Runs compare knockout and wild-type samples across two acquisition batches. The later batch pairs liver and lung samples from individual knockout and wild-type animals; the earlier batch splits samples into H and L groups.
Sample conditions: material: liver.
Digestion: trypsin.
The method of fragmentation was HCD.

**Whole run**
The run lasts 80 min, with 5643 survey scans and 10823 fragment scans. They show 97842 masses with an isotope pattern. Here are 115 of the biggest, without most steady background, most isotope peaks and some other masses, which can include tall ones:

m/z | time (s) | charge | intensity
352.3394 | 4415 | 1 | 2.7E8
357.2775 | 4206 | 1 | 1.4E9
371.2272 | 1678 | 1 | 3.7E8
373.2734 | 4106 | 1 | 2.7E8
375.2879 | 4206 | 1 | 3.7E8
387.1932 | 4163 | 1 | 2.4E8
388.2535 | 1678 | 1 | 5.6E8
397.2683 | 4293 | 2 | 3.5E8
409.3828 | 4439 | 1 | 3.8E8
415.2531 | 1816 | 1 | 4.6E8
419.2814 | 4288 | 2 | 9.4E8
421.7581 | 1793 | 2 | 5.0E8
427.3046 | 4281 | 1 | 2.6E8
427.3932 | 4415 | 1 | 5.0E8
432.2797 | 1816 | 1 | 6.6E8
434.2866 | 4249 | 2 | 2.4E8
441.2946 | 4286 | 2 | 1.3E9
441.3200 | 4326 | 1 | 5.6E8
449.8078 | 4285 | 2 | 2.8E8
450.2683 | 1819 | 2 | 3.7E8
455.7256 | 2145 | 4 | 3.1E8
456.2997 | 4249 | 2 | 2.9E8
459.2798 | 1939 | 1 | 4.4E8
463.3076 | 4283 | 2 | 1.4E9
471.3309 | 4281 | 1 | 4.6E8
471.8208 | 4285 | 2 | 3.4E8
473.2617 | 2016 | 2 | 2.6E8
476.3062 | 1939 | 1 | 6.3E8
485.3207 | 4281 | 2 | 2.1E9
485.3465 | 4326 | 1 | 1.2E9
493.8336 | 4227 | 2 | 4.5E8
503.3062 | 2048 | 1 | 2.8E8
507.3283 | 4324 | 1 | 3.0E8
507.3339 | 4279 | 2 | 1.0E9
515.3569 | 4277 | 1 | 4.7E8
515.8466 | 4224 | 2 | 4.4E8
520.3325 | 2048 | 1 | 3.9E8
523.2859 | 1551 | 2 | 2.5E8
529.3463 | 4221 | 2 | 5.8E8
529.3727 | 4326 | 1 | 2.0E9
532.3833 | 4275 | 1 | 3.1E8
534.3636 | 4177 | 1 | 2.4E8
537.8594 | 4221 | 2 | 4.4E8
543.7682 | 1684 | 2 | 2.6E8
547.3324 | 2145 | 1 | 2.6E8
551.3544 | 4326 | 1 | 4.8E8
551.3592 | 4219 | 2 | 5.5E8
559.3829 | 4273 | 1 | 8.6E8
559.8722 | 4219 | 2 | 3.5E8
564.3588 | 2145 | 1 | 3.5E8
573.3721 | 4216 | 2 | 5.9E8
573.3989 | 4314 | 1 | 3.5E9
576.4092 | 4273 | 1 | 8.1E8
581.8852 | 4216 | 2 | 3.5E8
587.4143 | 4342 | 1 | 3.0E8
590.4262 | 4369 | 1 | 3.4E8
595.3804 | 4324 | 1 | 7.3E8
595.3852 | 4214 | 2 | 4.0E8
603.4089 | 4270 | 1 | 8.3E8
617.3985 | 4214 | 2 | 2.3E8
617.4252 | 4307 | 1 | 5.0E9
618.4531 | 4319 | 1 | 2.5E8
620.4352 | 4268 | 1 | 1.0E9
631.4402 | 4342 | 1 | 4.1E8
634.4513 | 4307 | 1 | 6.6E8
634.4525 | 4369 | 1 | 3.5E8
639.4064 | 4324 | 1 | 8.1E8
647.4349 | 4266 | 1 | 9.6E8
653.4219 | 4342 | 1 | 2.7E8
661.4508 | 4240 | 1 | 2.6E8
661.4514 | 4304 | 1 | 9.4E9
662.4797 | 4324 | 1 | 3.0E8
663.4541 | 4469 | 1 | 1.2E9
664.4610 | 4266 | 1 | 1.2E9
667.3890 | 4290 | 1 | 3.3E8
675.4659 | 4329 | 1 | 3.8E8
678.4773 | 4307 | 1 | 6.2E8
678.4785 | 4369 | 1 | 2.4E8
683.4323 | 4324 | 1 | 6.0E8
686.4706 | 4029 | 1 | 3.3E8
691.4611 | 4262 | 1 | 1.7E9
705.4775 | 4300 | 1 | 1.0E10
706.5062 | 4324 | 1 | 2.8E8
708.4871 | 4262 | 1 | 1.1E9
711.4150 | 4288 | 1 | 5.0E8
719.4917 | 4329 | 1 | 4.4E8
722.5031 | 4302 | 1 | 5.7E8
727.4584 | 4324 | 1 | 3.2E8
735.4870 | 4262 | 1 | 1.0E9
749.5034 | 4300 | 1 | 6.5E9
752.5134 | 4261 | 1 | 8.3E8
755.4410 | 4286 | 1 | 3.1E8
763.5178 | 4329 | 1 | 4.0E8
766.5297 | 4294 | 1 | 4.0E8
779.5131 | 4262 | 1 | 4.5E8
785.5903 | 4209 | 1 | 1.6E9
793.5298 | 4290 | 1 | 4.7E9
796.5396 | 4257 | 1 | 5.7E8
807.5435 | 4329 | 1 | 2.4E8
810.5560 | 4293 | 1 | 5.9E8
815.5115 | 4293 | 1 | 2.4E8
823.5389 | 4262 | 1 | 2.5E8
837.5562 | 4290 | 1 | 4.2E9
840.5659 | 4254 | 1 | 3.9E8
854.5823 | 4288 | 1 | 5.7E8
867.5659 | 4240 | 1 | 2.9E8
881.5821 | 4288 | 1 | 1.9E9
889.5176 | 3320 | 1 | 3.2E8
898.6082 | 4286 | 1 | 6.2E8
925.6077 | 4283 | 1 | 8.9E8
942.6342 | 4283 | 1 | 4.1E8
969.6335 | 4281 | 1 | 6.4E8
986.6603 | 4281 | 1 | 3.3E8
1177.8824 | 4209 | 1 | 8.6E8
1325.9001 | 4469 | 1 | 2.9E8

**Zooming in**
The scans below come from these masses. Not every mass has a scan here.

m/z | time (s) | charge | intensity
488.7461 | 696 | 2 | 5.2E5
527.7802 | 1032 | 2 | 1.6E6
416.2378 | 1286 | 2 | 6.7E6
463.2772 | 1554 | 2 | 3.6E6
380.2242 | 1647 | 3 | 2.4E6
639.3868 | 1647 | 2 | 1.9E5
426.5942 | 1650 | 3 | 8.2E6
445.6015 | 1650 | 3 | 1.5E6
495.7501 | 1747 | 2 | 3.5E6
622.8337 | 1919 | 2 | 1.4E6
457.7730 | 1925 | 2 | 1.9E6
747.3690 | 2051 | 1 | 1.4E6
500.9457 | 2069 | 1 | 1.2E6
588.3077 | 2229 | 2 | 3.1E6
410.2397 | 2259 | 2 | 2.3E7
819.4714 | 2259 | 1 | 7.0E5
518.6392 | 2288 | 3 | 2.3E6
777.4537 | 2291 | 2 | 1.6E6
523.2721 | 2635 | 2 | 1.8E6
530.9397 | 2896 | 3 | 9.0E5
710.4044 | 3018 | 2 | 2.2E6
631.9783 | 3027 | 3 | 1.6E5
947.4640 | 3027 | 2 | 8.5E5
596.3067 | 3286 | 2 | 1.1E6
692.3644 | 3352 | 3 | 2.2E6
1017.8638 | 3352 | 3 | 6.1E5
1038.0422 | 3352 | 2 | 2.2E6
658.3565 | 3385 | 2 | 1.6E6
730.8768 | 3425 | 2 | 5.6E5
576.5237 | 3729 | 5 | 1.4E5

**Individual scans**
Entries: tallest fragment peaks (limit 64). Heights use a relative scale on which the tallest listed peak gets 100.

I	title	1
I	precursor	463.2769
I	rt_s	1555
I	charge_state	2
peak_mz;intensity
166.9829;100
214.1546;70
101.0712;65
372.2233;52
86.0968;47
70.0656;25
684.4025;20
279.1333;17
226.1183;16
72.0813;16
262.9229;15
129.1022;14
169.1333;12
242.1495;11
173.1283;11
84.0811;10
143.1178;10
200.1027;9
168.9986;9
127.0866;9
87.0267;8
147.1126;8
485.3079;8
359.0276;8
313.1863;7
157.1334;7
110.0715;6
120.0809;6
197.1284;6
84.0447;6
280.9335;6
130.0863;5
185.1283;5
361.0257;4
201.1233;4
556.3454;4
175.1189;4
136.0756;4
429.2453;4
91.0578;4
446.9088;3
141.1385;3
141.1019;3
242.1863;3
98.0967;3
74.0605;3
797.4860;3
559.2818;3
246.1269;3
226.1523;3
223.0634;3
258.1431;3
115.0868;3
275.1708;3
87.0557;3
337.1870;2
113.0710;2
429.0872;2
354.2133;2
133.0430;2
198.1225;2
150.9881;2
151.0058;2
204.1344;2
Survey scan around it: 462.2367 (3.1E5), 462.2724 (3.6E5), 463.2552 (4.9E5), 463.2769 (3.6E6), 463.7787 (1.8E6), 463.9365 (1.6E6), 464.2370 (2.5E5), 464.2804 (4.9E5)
Suggested sequence: AGLAQIPQK
Estimated confidence: 0.99
Fragment matches:
  147.11 y1 +K
  275.17 y2 +Q
  372.22 y3 +P
  485.31 y4 +I
  684.40 y6 +AQ
  797.49 y7 +L
  242.15 b3 +AGL
  313.19 b4 +A
  129.10 y1-H2O
  130.09 y1-NH3
  258.14 y2-NH3
  354.21 y3-H2O
  101.07 a2
  214.15 a3
  157.13 LA-CO internal
  185.13 LA internal
  198.12 PQ-CO internal
  200.10 AQ internal
  226.12 PQ internal
  70.07 immonium P
  84.04 immonium Q-NH3
  84.08 immonium K-NH3
  86.10 immonium L/I

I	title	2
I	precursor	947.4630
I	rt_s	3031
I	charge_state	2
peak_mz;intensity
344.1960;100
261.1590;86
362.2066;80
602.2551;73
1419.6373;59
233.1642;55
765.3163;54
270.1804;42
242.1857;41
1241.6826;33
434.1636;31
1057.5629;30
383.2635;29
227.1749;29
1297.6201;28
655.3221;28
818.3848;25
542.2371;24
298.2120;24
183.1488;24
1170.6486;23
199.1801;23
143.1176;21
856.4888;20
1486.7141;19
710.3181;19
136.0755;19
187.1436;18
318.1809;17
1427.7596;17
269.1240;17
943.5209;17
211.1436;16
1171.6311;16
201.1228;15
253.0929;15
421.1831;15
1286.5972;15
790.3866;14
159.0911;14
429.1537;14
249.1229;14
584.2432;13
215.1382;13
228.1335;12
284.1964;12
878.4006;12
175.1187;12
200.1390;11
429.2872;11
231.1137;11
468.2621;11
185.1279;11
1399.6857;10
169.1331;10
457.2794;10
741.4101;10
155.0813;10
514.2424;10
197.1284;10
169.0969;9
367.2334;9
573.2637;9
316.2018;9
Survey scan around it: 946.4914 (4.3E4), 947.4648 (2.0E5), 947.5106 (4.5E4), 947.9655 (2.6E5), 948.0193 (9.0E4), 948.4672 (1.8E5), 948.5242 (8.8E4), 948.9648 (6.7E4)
Suggested sequence: IFTLPGNC[Carbamidomethyl]LIYPAHDY
Estimated confidence: 0.90
Fragment matches:
  434.16 y3 +HDY
  602.26 y5 +PA
  765.32 y6 +Y
  878.40 y7 +I
  1419.64 y12
  710.32 y12²⁺
  261.16 b2 +IF
  362.21 b3 +T
  584.24 y5-H2O
  344.20 b3-H2O
  457.28 b4-H2O
  233.16 a2
  155.08 PG internal
  169.10 PA internal
  183.15 LP-CO internal
  187.14 TL-CO internal
  197.13 TL-H2O internal
  199.18 LI-CO internal
  211.14 LP internal
  215.14 TL internal
  227.17 LI internal
  231.11 FT-H2O internal
  249.12 FT internal
  253.09 HD internal
  269.12 PGN internal
  421.18 PAHD internal
  429.15 PGNC[Carbamidomethyl] internal
  542.24 PGNC[Carbamidomethyl]L internal
  655.32 PGNC[Carbamidomethyl]LI internal
  136.08 immonium Y

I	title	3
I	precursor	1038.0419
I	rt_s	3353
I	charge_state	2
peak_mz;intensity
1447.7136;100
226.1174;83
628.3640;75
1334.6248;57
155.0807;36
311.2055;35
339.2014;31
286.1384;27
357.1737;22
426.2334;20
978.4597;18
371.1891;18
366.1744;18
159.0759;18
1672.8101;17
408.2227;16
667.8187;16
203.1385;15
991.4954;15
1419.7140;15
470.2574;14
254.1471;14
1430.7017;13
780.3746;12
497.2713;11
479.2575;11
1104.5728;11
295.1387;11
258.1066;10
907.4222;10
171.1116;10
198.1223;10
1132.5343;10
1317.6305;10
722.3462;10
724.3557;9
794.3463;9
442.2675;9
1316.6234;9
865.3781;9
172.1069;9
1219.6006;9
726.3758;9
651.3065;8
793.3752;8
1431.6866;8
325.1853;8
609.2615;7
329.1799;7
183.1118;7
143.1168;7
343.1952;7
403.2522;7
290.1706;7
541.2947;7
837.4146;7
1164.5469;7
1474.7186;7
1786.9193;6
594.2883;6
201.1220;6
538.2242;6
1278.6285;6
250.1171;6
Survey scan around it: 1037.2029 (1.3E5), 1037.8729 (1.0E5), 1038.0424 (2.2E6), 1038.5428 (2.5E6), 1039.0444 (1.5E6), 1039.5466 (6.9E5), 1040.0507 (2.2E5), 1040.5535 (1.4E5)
Suggested sequence: VADALANAAGHLDDLPGALSAL
Estimated confidence: 0.99
Fragment matches:
  203.14 y2 +AL
  290.17 y3 +S
  403.25 y4 +L
  628.36 y7 +PGA
  171.11 b2 +VA
  286.14 b3 +D
  357.17 b4 +A
  470.26 b5 +L
  541.29 b6 +A
  726.38 b8 +NA
  991.50 b11 +AGH
  1104.57 b12 +L
  1219.60 b13 +D
  1334.62 b14 +D
  667.82 b14²⁺
  1447.71 b15 +L
  724.36 b15²⁺
  1672.81 b18 +PGA
  780.37 b9-NH3
  837.41 b10-NH3
  1316.62 b14-H2O
  1430.70 b15-NH3
  143.12 a2
  329.18 a4
  1419.71 a15
  155.08 PG internal
  159.08 SA internal
  183.11 LS-H2O internal
  201.12 LS internal
  226.12 PGA internal
  258.11 ADA internal
  339.20 LPGA internal
  343.20 ALSA internal
  366.17 HLD internal
  371.19 ADAL internal
  426.23 PGALS internal
  497.27 PGALSA internal
  1317.63 b14-H2O 13C

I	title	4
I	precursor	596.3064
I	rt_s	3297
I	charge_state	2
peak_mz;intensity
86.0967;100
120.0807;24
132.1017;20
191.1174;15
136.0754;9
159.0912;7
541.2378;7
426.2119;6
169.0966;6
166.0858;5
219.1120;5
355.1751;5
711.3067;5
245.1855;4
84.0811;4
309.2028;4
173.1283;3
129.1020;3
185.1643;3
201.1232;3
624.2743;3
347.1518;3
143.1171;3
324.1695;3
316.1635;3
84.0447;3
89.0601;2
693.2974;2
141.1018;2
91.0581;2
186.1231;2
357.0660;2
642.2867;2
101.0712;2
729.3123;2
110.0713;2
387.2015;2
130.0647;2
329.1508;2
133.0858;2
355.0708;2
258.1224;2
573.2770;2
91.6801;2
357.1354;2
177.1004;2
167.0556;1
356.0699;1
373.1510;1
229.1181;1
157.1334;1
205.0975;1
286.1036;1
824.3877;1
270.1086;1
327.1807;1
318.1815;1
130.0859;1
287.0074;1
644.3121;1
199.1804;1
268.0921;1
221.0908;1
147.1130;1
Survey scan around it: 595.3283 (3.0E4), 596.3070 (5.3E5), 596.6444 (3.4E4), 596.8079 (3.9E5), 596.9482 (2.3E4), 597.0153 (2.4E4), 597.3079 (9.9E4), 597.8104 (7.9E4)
Suggested sequence: AFPAWADTSIL
Estimated confidence: 0.80
Fragment matches:
  132.10 y1 +L
  245.19 y2 +I
  219.11 b2 +AF
  316.16 b3 +P
  387.20 b4 +A
  573.28 b5 +W
  644.31 b6 +A
  191.12 a2
  141.10 PA-CO internal
  169.10 PA internal
  173.13 SI-CO internal
  201.12 SI internal
  258.12 AW internal
  355.18 PAW internal
  373.15 WAD internal
  426.21 PAWA internal
  541.24 PAWAD internal
  642.29 PAWADT internal
  86.10 immonium L/I
  120.08 immonium F
  159.09 immonium W

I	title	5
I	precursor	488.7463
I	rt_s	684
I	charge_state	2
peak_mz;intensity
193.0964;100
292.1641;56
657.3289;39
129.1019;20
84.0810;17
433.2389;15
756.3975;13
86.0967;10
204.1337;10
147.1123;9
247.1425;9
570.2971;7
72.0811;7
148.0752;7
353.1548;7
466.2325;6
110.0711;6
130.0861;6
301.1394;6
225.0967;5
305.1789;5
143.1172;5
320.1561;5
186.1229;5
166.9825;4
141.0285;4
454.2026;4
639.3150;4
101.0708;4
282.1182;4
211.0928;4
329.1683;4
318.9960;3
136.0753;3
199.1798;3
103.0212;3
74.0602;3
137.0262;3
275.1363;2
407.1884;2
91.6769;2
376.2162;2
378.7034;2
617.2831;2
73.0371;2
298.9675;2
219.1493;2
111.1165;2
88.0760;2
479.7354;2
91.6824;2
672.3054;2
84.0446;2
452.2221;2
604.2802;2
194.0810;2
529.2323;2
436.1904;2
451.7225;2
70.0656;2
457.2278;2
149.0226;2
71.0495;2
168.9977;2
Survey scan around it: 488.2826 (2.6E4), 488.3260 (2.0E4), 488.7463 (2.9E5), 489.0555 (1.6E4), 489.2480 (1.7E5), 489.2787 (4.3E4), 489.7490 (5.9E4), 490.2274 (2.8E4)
Suggested sequence: [Carbamidomethyl]-YVSHGATGK
Estimated confidence: 0.85
Fragment matches:
  147.11 y1 +K
  204.13 y2 +G
  305.18 y3 +T
  376.22 y4 +A
  433.24 y5 +G
  570.30 y6 +H
  657.33 y7 +S
  329.17 y7²⁺
  756.40 y8 +V
  378.70 y8²⁺
  320.16 b2 +[Carbamidomethyl]-YV
  407.19 b3 +S
  301.14 b5²⁺ +HG
  672.31 b6 +A
  129.10 y1-H2O
  130.09 y1-NH3
  186.12 y2-H2O
  639.32 y7-H2O
  193.10 a1
  292.16 a2
  479.74 parent-H2O²⁺
  225.10 SH internal
  282.12 SHG internal
  353.15 SHGA internal
  72.08 immonium V
  74.06 immonium T
  84.08 immonium K-NH3
  110.07 immonium H
  136.08 immonium Y

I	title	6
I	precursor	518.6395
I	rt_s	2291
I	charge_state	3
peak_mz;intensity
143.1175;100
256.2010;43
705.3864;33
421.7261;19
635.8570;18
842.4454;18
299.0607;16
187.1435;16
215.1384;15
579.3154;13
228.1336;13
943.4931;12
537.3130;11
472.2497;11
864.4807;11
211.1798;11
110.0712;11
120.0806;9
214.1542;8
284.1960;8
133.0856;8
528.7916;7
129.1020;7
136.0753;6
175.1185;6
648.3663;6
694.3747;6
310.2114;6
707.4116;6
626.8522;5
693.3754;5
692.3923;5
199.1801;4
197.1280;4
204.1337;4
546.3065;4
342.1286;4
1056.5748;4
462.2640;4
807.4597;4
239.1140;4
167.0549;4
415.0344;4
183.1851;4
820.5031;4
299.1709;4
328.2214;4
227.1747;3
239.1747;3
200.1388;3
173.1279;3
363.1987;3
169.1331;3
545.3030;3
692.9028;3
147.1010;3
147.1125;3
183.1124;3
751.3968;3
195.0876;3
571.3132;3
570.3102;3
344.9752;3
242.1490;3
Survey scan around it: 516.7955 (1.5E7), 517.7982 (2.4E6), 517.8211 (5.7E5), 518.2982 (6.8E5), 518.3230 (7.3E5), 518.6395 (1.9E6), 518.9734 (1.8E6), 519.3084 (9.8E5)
Suggested sequence: [Carbamidomethyl]-LILTLTHGSVVSTR
Estimated confidence: 0.85
Fragment matches:
  175.12 y1 +R
  363.20 y3 +ST
  462.26 y4 +V
  648.37 y6 +SV
  705.39 y7 +G
  842.45 y8 +H
  421.73 y8²⁺
  943.49 y9 +T
  472.25 y9²⁺
  1056.57 y10 +L
  528.79 y10²⁺
  579.32 y11²⁺ +T
  635.86 y12²⁺ +L
  692.39 y13²⁺ +I
  284.20 b2 +[Carbamidomethyl]-LI
  570.31 y11-H2O²⁺
  626.85 y12-H2O²⁺
  143.12 a1
  256.20 a2
  187.14 LT-CO internal
  195.09 HG internal
  197.13 LT-H2O internal
  199.18 IL-CO internal
  215.14 LT internal
  227.17 IL internal
  239.11 TH internal
  310.21 ILT-H2O internal
  328.22 ILT internal
  110.07 immonium H

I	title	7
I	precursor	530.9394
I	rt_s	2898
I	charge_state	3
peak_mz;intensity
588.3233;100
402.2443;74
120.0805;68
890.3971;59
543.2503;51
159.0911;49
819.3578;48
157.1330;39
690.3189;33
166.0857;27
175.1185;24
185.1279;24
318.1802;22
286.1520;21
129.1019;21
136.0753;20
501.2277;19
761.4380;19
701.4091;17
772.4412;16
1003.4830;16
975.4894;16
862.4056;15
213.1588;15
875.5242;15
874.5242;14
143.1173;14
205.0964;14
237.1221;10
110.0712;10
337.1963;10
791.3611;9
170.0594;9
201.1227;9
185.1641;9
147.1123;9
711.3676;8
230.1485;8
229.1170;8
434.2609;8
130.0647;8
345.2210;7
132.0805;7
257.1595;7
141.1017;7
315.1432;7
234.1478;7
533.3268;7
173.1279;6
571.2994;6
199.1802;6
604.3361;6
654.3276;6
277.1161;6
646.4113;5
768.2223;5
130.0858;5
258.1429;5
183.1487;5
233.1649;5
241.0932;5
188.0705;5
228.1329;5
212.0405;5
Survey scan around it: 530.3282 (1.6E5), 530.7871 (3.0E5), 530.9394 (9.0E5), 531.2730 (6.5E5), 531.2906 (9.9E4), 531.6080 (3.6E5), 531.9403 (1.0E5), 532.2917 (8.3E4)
Suggested sequence: [Carbamidomethyl]-RDVDFEAIWGAVR
Estimated confidence: 0.55
Could also be: RDVD[Carbamidomethyl]FEAIWGAVR, probability 0.05; RD[Carbamidomethyl]VDFEAIWGAVR, probability 0.05
Same sequence; the site is what is uncertain.
Fragment matches for the leading candidate:
  175.12 y1 +R
  345.22 y3 +AV
  402.24 y4 +G
  588.32 y5 +W
  701.41 y6 +I
  772.44 y7 +A
  543.25 b4
  690.32 b5 +F
  819.36 b6 +E
  890.40 b7 +A
  1003.48 b8 +I
  257.16 y2-NH3
  571.30 y5-NH3
  286.15 y5-NH3²⁺
  791.36 a6
  862.41 a7
  975.49 a8
  157.13 AI-CO internal
  185.13 AI internal
  228.13 GAV internal
  277.12 FE internal
  315.14 WGA internal
  120.08 immonium F
  159.09 immonium W

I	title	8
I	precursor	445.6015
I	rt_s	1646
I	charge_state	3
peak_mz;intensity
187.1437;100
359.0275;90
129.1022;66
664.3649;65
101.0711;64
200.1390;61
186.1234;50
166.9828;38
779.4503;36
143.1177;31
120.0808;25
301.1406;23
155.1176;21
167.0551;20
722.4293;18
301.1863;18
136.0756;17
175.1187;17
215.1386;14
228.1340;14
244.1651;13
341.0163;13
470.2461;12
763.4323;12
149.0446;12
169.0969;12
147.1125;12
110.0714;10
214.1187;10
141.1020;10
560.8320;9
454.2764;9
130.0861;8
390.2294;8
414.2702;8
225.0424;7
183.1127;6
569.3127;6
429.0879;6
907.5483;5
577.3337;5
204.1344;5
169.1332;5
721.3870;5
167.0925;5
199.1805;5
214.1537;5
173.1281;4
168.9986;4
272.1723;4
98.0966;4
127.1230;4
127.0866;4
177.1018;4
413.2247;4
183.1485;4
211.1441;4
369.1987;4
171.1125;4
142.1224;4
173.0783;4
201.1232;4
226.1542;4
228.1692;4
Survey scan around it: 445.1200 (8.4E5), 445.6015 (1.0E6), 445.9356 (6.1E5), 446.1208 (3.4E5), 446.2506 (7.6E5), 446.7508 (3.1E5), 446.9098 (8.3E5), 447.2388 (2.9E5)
Suggested sequence: TLNVKPLVTH[Carbamidomethyl]R
Estimated confidence: 0.75
Fragment matches:
  175.12 y1 +R
  369.20 y2 +H[Carbamidomethyl]
  470.25 y3 +T
  569.31 y4 +V
  779.45 y6 +PL
  390.23 y6²⁺
  907.55 y7 +K
  454.28 y7²⁺
  560.83 y9²⁺ +NV
  215.14 b2 +TL
  187.14 a2
  301.19 a3
  110.07 immonium H

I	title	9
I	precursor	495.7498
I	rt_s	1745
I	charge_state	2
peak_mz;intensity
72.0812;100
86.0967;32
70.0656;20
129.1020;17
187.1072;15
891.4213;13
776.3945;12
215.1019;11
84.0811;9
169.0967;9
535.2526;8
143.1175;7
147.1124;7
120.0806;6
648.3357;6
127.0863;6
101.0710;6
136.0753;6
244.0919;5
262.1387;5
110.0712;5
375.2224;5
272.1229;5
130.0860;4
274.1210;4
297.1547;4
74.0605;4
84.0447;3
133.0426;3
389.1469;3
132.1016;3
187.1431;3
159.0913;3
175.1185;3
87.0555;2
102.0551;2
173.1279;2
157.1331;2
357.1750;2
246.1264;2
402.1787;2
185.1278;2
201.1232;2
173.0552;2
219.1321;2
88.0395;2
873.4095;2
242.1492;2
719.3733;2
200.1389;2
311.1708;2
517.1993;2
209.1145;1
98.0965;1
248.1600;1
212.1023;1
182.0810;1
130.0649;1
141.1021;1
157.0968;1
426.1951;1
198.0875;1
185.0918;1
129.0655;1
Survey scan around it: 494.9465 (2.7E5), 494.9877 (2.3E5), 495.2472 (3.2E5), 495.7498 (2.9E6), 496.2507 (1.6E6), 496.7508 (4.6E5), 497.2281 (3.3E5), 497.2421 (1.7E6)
Suggested sequence: VDGALC[Carbamidomethyl]LDK
Estimated confidence: 0.99
Fragment matches:
  147.11 y1 +K
  262.14 y2 +D
  375.22 y3 +L
  535.25 y4 +C[Carbamidomethyl]
  648.34 y5 +L
  719.37 y6 +A
  776.39 y7 +G
  891.42 y8 +D
  215.10 b2 +VD
  272.12 b3 +G
  129.10 y1-H2O
  130.09 y1-NH3
  873.41 y8-H2O
  187.11 a2
  101.07 GA-CO internal
  129.07 GA internal
  157.13 AL-CO internal
  173.06 DG internal
  185.13 AL internal
  242.15 GAL internal
  244.09 DGA internal
  246.13 LC[Carbamidomethyl]-CO internal
  274.12 LC[Carbamidomethyl] internal
  357.18 DGAL internal
  389.15 C[Carbamidomethyl]LD internal
  402.18 GALC[Carbamidomethyl] internal
  72.08 immonium V
  84.08 immonium K-NH3
  86.10 immonium L/I
  88.04 immonium D
  133.04 immonium C(cam)

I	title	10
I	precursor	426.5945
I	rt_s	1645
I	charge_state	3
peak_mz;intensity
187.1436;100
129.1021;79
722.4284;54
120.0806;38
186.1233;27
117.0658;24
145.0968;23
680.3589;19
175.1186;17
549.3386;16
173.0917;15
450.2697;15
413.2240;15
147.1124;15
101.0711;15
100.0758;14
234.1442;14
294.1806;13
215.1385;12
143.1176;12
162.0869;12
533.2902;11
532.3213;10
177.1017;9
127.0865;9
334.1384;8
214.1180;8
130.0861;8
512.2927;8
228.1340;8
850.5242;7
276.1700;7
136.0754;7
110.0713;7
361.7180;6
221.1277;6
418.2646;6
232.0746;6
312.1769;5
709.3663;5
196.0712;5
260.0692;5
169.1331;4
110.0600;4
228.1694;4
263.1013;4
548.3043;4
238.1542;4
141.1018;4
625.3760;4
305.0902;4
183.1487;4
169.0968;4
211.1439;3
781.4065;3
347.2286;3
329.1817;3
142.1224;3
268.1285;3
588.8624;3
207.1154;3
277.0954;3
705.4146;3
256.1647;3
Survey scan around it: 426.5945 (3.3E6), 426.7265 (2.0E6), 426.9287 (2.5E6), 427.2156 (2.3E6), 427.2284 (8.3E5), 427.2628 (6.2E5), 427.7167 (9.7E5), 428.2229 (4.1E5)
Suggested sequence: TLNVKPLVTHR
Estimated confidence: 0.99
Fragment matches:
  175.12 y1 +R
  312.18 y2 +H
  413.22 y3 +T
  207.12 y3²⁺
  512.29 y4 +V
  625.38 y5 +L
  722.43 y6 +P
  361.72 y6²⁺
  850.52 y7 +K
  532.32 y9²⁺ +NV
  588.86 y10²⁺ +L
  215.14 b2 +TL
  329.18 b3 +N
  187.14 a2
  110.07 immonium H

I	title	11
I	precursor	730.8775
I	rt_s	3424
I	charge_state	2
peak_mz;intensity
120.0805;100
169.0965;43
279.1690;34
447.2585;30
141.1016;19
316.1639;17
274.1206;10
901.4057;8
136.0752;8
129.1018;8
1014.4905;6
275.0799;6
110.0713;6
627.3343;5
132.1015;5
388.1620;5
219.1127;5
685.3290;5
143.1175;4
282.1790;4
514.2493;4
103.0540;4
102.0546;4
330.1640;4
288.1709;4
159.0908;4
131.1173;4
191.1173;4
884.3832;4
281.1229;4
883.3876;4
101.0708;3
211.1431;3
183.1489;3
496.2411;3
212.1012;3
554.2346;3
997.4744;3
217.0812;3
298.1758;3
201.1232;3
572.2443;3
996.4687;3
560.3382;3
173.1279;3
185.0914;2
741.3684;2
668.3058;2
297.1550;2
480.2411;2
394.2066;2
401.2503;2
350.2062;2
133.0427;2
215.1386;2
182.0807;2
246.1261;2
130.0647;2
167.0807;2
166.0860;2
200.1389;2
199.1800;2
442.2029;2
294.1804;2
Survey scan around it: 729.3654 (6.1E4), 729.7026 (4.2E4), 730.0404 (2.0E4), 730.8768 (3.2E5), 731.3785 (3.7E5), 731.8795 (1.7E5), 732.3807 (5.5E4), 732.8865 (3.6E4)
Suggested sequence: LC[Carbamidomethyl]NPSLSELPAFL
Estimated confidence: 0.99
Fragment matches:
  132.10 y1 +L
  279.17 y2 +F
  350.21 y3 +A
  447.26 y4 +P
  560.34 y5 +L
  274.12 b2 +LC[Carbamidomethyl]
  388.16 b3 +N
  572.24 b5 +PS
  685.33 b6 +L
  901.41 b8 +SE
  1014.49 b9 +L
  554.23 b5-H2O
  668.31 b6-NH3
  883.39 b8-H2O
  884.38 b8-NH3
  996.47 b9-H2O
  246.13 a2
  141.10 PA-CO internal
  167.08 PS-H2O internal
  169.10 PA internal
  173.13 SL-CO internal
  183.15 LP-CO internal
  185.09 PS internal
  191.12 AF-CO internal
  201.12 SL internal
  211.14 LP internal
  212.10 NP internal
  217.08 SE internal
  219.11 AF internal
  275.08 C[Carbamidomethyl]N internal
  282.18 LPA internal
  298.18 PSL internal
  316.16 PAF internal
  330.16 LSE internal
  514.25 PSLSE internal
  627.33 PSLSEL internal
  102.05 immonium E
  120.08 immonium F
  133.04 immonium C(cam)
  997.47 b9-H2O 13C

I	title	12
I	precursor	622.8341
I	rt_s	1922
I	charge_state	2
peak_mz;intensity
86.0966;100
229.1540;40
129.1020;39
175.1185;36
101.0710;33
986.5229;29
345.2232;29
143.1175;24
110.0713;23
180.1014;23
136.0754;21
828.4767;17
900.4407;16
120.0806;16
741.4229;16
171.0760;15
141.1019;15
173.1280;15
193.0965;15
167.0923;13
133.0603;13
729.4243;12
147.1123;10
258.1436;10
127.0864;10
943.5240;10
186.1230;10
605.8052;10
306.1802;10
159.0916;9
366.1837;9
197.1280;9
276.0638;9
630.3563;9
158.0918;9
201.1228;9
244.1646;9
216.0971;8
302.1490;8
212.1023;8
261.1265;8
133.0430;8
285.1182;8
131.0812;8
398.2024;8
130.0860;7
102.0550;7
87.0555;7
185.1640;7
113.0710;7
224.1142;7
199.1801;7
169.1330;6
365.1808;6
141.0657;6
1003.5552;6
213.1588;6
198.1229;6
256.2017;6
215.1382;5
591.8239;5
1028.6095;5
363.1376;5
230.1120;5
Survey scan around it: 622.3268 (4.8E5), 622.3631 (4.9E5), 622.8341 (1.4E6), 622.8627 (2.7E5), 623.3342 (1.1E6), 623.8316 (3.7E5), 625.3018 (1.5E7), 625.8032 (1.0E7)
Suggested sequence: none found

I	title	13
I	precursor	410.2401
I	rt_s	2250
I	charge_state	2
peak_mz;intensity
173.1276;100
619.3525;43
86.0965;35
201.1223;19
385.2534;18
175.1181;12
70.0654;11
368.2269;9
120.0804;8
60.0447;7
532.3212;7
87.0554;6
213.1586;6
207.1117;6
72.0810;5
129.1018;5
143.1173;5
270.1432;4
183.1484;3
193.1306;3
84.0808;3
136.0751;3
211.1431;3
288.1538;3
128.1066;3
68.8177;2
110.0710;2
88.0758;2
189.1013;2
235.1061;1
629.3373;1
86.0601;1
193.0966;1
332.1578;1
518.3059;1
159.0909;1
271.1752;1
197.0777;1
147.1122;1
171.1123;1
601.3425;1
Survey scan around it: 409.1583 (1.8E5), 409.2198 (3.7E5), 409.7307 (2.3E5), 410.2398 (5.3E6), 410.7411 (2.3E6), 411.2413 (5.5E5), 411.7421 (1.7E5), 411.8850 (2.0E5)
Suggested sequence: SLSFPIR
Estimated confidence: 0.95
Fragment matches:
  175.12 y1 +R
  385.25 y3 +PI
  532.32 y4 +F
  619.35 y5 +S
  201.12 b2 +SL
  288.15 b3 +S
  271.18 y2-NH3
  368.23 y3-NH3
  601.34 y5-H2O
  270.14 b3-H2O
  60.04 a1
  173.13 a2
  183.15 PI-CO internal
  207.11 SF-CO internal
  211.14 PI internal
  235.11 SF internal
  332.16 SFP internal
  70.07 immonium P
  86.10 immonium L/I
  120.08 immonium F

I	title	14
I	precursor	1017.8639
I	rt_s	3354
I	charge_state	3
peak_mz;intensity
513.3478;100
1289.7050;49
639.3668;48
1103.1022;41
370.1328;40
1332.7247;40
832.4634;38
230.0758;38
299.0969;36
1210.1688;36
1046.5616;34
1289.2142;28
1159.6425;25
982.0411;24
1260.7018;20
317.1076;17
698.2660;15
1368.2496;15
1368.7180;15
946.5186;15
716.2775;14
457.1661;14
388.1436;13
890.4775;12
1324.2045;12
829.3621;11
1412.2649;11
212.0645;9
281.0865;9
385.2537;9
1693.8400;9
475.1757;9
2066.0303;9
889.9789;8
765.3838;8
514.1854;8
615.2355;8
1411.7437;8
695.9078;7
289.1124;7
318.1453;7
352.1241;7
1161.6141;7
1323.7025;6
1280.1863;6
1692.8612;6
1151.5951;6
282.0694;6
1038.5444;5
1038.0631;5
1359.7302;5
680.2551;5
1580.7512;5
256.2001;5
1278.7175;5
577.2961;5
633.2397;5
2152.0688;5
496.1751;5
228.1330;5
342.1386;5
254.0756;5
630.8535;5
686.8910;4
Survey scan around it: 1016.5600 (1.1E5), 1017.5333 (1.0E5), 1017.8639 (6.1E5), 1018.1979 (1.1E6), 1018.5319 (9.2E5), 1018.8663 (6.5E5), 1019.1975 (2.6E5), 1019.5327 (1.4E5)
Suggested sequence: [Carbamidomethyl]-DGSASGTTLLEALDC[Carbamidomethyl]ILPPTRPTDKPLR
Estimated confidence: 0.75
Fragment matches:
  385.25 y3 +PLR
  513.35 y4 +K
  639.37 y11²⁺
  695.91 y12²⁺ +L
  832.46 y14²⁺ +C[Carbamidomethyl]I
  889.98 y15²⁺ +D
  946.52 y16²⁺ +L
  982.04 y17²⁺ +A
  1046.56 y18²⁺ +E
  1103.10 y19²⁺ +L
  1159.64 y20²⁺ +L
  1210.17 y21²⁺ +T
  1260.70 y22²⁺ +T
  1332.72 y24²⁺ +SG
  1411.74 y26²⁺ +SA
  230.08 b2 +[Carbamidomethyl]-DG
  317.11 b3 +S
  388.14 b4 +A
  475.18 b5 +S
  633.24 b7 +GT
  630.85 y11-NH3²⁺
  1280.19 y23-H2O²⁺
  1323.70 y24-H2O²⁺
  1324.20 y24-NH3²⁺
  1359.73 y25-NH3²⁺
  212.06 b2-H2O
  299.10 b3-H2O
  370.13 b4-H2O
  457.17 b5-H2O
  514.19 b6-H2O
  615.24 b7-H2O
  716.28 b8-H2O
  829.36 b9-H2O
  289.11 a3
  890.48 y15²⁺ 13C

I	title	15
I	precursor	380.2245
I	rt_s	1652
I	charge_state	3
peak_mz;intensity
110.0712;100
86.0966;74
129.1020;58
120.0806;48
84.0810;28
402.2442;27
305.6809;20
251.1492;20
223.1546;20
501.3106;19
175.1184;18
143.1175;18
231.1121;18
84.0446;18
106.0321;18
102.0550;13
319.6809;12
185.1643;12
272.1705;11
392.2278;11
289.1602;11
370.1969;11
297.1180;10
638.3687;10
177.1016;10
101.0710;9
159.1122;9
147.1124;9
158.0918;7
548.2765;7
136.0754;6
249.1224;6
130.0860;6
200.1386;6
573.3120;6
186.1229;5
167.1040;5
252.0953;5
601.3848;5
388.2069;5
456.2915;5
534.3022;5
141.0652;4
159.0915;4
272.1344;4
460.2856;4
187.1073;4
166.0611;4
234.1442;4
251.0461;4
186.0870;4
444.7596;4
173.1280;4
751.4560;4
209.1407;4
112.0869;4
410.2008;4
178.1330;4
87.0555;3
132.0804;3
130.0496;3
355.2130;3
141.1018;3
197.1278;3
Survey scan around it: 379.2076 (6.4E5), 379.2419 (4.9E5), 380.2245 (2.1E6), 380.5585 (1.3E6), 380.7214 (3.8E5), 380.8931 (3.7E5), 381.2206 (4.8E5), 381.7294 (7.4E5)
Suggested sequence: HIHLHVLGGR
Estimated confidence: 0.70
Could also be: HLHIHVLGGR, probability 0.30
Mass alone cannot separate the I and L versions.
Fragment matches for the leading candidate:
  175.12 y1 +R
  289.16 y3 +GG
  402.24 y4 +L
  501.31 y5 +V
  638.37 y6 +H
  751.46 y7 +L
  444.76 y8²⁺ +H
  251.15 b2 +HI
  388.21 b3 +H
  319.68 b5²⁺ +LH
  158.09 y1-NH3
  272.13 y3-NH3
  370.20 b3-H2O
  223.15 a2
  86.10 immonium L/I
  110.07 immonium H
  112.09 immonium R-NH3

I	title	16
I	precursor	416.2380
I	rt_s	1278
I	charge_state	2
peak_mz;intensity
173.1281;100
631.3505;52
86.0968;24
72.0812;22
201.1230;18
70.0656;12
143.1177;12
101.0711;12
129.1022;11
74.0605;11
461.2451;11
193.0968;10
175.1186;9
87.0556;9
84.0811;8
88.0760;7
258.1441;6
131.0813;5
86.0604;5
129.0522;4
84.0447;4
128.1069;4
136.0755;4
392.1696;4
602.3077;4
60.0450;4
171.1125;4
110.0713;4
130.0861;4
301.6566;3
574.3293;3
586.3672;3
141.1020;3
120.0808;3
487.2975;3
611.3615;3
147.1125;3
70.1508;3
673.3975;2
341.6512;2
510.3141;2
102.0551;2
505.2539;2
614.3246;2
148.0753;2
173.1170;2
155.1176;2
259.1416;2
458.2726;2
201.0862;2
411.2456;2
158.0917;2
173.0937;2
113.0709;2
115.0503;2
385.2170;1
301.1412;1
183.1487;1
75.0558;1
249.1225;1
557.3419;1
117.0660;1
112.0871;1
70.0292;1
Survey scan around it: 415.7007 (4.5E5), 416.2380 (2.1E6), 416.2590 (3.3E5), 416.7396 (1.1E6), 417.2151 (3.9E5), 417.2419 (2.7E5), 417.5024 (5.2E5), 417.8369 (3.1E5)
Suggested sequence: TVGLGQTR
Estimated confidence: 0.95
Fragment matches:
  175.12 y1 +R
  461.25 y4 +GQT
  574.33 y5 +L
  631.35 y6 +G
  201.12 b2 +TV
  258.14 b3 +G
  158.09 y1-NH3
  259.14 y2-NH3
  614.32 y6-NH3
  74.06 a1
  173.13 a2
  143.12 GL-CO internal
  171.11 GL internal
  72.08 immonium V
  84.04 immonium Q-NH3
  86.10 immonium L/I
  101.07 immonium Q
  112.09 immonium R-NH3

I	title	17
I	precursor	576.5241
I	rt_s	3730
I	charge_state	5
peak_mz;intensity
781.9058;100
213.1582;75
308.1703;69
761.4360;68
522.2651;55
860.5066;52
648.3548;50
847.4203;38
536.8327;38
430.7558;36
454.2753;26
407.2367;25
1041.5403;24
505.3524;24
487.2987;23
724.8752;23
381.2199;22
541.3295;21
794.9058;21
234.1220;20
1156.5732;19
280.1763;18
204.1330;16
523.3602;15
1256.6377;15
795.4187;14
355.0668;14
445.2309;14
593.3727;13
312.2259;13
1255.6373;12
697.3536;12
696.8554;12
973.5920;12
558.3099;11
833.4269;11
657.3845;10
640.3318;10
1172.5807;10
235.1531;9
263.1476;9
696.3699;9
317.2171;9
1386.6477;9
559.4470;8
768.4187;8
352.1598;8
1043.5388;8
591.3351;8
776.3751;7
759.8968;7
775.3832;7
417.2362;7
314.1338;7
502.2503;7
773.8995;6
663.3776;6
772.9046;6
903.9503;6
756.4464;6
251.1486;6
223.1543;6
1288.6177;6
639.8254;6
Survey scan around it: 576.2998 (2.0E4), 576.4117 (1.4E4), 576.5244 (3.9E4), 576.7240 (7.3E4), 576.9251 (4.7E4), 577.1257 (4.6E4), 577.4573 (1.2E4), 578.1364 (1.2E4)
Suggested sequence: [Carbamidomethyl]-LHVDPENFRLLGNMIVIVLGHHLGK
Estimated confidence: 0.70
Fragment matches:
  204.13 y2 +GK
  317.22 y3 +L
  454.28 y4 +H
  591.34 y5 +H
  648.35 y6 +G
  761.44 y7 +L
  381.22 y7²⁺
  860.51 y8 +V
  430.76 y8²⁺
  973.59 y9 +I
  487.30 y9²⁺
  536.83 y10²⁺ +V
  593.37 y11²⁺ +I
  308.17 b2 +[Carbamidomethyl]-LH
  407.24 b3 +V
  522.27 b4 +D
  639.83 b10²⁺
  696.37 b11²⁺ +L
  724.88 b12²⁺ +G
  781.91 b13²⁺ +N
  847.42 b14²⁺ +M
  772.90 b13-H2O²⁺
  280.18 a2
  213.16 IV internal
  223.15 HL-CO internal
  251.15 HL internal
  312.23 VIV internal
  352.16 HVD internal
  445.23 LGHH internal

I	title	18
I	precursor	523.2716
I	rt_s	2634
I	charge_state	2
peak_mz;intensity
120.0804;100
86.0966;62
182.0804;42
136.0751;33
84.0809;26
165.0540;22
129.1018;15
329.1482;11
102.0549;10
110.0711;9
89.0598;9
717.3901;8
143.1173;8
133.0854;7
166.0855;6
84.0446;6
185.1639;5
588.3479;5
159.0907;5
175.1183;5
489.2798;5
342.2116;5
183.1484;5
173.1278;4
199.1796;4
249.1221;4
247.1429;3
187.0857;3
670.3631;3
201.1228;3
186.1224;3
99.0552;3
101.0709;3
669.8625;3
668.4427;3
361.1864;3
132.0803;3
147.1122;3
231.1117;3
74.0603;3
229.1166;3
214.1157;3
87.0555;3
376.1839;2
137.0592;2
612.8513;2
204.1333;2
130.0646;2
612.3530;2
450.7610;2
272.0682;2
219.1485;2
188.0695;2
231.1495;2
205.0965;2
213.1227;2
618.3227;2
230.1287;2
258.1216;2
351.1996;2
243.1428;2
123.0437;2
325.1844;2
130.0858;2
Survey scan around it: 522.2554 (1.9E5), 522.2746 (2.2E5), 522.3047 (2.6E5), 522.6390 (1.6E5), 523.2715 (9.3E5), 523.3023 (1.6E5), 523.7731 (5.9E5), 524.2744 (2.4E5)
Suggested sequence: KNVFVEFY
Estimated confidence: 0.99
Fragment matches:
  182.08 y1 +Y
  329.15 y2 +F
  243.14 b2 +KN
  342.21 b3 +V
  489.28 b4 +F
  588.35 b5 +V
  717.39 b6 +E
  325.18 b3-NH3
  186.12 NV-CO internal
  201.12 VE-CO internal
  214.12 NV internal
  219.15 VF-CO internal
  229.12 VE internal
  247.14 VF internal
  361.19 NVF internal
  376.18 FVE internal
  84.04 immonium E-H2O
  84.08 immonium K-NH3
  87.06 immonium N
  102.05 immonium E
  120.08 immonium F
  136.08 immonium Y

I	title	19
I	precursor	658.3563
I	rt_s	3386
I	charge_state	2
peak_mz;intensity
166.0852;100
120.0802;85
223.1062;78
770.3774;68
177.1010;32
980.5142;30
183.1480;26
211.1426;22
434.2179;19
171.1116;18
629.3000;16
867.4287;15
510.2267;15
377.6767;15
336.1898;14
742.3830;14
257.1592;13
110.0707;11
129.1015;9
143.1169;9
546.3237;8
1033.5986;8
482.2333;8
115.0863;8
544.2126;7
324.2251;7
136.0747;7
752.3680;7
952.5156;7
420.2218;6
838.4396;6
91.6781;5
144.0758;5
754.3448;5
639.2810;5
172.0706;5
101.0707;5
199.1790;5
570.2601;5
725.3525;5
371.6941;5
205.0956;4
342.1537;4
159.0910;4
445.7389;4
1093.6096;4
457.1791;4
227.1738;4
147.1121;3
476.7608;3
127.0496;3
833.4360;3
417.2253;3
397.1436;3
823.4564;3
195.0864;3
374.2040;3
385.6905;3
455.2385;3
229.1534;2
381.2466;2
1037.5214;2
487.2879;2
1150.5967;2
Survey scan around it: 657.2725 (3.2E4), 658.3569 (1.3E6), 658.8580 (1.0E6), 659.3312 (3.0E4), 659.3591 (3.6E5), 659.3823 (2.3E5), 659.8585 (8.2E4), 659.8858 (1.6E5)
Suggested sequence: LSDGHFIPILGF
Estimated confidence: 0.99
Fragment matches:
  166.09 y1 +F
  223.11 y2 +G
  336.19 y3 +L
  546.32 y5 +PI
  510.23 b5
  770.38 b7 +FI
  385.69 b7²⁺
  867.43 b8 +P
  434.22 b8²⁺
  980.51 b9 +I
  205.10 y2-H2O
  639.28 b6-H2O
  752.37 b7-H2O
  482.23 a5
  742.38 a7
  952.52 a9
  143.12 LG-CO internal
  171.11 LG internal
  183.15 IP-CO internal
  195.09 GH internal
  199.18 IL-CO internal
  211.14 IP internal
  227.17 IL internal
  324.23 IPI internal
  342.15 GHF internal
  381.25 PILG internal
  397.14 SDGH internal
  455.24 GHFI internal
  457.18 DGHF internal
  110.07 immonium H
  120.08 immonium F

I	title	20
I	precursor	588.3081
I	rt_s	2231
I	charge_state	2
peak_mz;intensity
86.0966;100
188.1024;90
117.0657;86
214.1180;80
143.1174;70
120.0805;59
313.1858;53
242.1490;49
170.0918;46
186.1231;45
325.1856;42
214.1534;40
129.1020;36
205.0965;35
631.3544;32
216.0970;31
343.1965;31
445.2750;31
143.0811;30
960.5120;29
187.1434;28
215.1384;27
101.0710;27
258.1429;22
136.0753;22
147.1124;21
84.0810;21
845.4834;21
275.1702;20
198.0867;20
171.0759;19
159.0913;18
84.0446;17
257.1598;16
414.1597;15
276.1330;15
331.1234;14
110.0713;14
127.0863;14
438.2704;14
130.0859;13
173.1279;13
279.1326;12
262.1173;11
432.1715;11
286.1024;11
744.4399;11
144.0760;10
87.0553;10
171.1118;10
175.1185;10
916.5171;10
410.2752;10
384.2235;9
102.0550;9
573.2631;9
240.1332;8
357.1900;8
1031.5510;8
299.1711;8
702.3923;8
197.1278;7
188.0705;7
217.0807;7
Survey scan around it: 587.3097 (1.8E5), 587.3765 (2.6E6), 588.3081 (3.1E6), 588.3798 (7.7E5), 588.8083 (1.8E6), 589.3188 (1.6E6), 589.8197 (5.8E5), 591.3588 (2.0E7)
Suggested sequence: [Carbamidomethyl]-SADTLWGIQK
Estimated confidence: 0.85
Fragment matches:
  147.11 y1 +K
  275.17 y2 +Q
  445.28 y4 +GI
  631.35 y5 +W
  744.44 y6 +L
  845.48 y7 +T
  960.51 y8 +D
  1031.55 y9 +A
  216.10 b2 +[Carbamidomethyl]-SA
  331.12 b3 +D
  432.17 b4 +T
  129.10 y1-H2O
  130.09 y1-NH3
  257.16 y2-H2O
  258.14 y2-NH3
  198.09 b2-H2O
  414.16 b4-H2O
  117.07 a1
  188.10 a2
  299.17 GIQ internal
  357.19 LWG internal
  84.04 immonium Q-NH3
  84.08 immonium K-NH3
  86.10 immonium L/I
  101.07 immonium Q
  159.09 immonium W

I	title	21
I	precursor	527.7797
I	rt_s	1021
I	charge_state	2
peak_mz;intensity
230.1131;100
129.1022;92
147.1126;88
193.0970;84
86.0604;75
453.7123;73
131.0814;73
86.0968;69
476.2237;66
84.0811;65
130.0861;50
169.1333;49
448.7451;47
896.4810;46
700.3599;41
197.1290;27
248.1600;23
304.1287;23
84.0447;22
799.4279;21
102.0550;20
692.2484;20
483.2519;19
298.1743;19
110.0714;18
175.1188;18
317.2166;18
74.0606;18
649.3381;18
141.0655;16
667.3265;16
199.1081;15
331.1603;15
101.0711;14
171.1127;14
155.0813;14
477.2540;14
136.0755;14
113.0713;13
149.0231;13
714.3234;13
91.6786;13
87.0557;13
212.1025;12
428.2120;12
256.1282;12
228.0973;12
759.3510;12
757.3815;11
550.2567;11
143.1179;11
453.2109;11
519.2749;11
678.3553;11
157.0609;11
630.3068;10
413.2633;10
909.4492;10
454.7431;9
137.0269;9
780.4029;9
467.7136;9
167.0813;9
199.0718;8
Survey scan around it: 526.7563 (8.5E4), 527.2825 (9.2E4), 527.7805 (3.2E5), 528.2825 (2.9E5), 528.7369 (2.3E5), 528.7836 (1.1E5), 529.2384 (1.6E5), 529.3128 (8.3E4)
Suggested sequence: [Carbamidomethyl]-TPVSEHVTK
Estimated confidence: 0.75
Fragment matches:
  147.11 y1 +K
  248.16 y2 +T
  700.36 y6
  799.43 y7 +V
  896.48 y8 +P
  448.75 y8²⁺
  256.13 b2 +[Carbamidomethyl]-TP
  129.10 y1-H2O
  130.09 y1-NH3
  131.08 a1
  453.21 VSEH internal
  550.26 PVSEH internal
  74.06 immonium T
  84.04 immonium E-H2O
  84.08 immonium K-NH3
  102.06 immonium E
  110.07 immonium H

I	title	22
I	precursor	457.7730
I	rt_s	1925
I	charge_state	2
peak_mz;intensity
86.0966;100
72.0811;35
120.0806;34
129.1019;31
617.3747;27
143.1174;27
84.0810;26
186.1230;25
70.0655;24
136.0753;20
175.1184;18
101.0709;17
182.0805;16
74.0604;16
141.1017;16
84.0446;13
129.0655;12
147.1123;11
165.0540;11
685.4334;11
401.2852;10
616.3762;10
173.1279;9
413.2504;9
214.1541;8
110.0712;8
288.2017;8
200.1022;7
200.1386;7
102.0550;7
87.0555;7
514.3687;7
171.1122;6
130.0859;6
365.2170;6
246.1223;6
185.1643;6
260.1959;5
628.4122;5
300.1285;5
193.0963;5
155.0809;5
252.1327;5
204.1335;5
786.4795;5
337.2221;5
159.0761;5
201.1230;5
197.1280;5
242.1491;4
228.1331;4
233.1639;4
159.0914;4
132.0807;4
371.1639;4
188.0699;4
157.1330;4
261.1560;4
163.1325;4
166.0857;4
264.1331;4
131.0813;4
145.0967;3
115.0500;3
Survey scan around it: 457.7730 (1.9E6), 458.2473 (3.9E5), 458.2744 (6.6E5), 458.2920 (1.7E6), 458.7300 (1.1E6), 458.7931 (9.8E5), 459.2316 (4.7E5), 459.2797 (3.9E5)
Suggested sequence: AGTGNLLLR
Estimated confidence: 0.95
Fragment matches:
  175.12 y1 +R
  288.20 y2 +L
  401.29 y3 +L
  514.37 y4 +L
  628.41 y5 +N
  685.43 y6 +G
  786.48 y7 +T
  129.07 b2 +AG
  413.25 y8-H2O²⁺
  101.07 a2
  74.06 immonium T
  86.10 immonium L/I
  87.06 immonium N

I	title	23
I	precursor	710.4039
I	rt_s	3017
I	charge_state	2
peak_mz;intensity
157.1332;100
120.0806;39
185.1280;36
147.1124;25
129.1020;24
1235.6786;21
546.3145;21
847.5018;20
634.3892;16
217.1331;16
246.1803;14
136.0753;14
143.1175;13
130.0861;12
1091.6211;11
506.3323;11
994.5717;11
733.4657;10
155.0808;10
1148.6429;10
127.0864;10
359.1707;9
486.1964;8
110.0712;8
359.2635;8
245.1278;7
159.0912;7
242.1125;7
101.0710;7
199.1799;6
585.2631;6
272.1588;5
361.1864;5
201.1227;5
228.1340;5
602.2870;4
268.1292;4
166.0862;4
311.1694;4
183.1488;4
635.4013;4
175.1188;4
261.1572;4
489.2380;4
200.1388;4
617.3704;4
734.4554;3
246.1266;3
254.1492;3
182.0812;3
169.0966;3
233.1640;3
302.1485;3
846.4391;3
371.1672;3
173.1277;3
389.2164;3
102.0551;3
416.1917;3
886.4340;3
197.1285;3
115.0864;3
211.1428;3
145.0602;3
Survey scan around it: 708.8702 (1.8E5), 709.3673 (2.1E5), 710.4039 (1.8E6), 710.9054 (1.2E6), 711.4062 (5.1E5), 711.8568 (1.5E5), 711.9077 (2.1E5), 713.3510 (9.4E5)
Suggested sequence: AISGPFNVQFLVK
Estimated confidence: 0.99
Fragment matches:
  147.11 y1 +K
  246.18 y2 +V
  359.26 y3 +L
  506.33 y4 +F
  634.39 y5 +Q
  733.47 y6 +V
  847.50 y7 +N
  994.57 y8 +F
  1091.62 y9 +P
  546.31 y9²⁺
  1148.64 y10 +G
  1235.68 y11 +S
  185.13 b2 +AI
  272.16 b3 +S
  129.10 y1-H2O
  130.09 y1-NH3
  617.37 y5-NH3
  254.15 b3-H2O
  311.17 b4-H2O
  157.13 a2
  127.09 GP-CO internal
  145.06 SG internal
  155.08 GP internal
  173.13 IS-CO internal
  200.14 VQ-CO internal
  201.12 IS internal
  217.13 PF-CO internal
  228.13 VQ internal
  233.16 FL-CO internal
  242.11 SGP internal
  245.13 PF internal
  261.16 FL internal
  302.15 GPF internal
  359.17 PFN internal
  361.19 FNV internal
  389.22 QFL internal
  416.19 GPFN internal
  101.07 immonium Q
  120.08 immonium F

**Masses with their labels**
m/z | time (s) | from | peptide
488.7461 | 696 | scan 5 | [Carbamidomethyl]-YVSHGATGK
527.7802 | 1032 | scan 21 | [Carbamidomethyl]-TPVSEHVTK (uncertain)
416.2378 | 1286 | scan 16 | TVGLGQTR
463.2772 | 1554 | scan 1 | AGLAQIPQK
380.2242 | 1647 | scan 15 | HIHLHVLGGR (I or L uncertain)
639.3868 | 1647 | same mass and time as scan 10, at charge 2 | TLNVKPLVTHR
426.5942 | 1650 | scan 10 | TLNVKPLVTHR
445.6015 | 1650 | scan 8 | TLNVKPLVTH[Carbamidomethyl]R (uncertain)
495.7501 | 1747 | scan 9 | VDGALC[Carbamidomethyl]LDK
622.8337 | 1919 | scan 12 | unassigned
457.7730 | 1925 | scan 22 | AGTGNLLLR
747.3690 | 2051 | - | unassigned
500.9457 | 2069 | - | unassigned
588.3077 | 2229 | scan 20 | [Carbamidomethyl]-SADTLWGIQK
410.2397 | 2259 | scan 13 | SLSFPIR
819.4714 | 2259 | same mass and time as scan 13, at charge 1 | SLSFPIR
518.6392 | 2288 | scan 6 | [Carbamidomethyl]-LILTLTHGSVVSTR
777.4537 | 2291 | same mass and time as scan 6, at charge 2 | [Carbamidomethyl]-LILTLTHGSVVSTR
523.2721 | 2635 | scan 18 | KNVFVEFY
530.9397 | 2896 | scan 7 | [Carbamidomethyl]-RDVDFEAIWGAVR (uncertain)
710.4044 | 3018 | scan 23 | AISGPFNVQFLVK
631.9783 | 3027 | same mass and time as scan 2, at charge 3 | IFTLPGNC[Carbamidomethyl]LIYPAHDY
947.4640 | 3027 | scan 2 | IFTLPGNC[Carbamidomethyl]LIYPAHDY
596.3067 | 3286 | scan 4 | AFPAWADTSIL (uncertain)
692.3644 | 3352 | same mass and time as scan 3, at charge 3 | VADALANAAGHLDDLPGALSAL
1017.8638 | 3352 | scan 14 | [Carbamidomethyl]-DGSASGTTLLEALDC[Carbamidomethyl]ILPPTRPTDKPLR (uncertain)
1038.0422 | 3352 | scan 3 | VADALANAAGHLDDLPGALSAL
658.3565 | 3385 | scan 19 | LSDGHFIPILGF
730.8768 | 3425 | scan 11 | LC[Carbamidomethyl]NPSLSELPAFL
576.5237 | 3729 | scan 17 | [Carbamidomethyl]-LHVDPENFRLLGNMIVIVLGHHLGK (uncertain)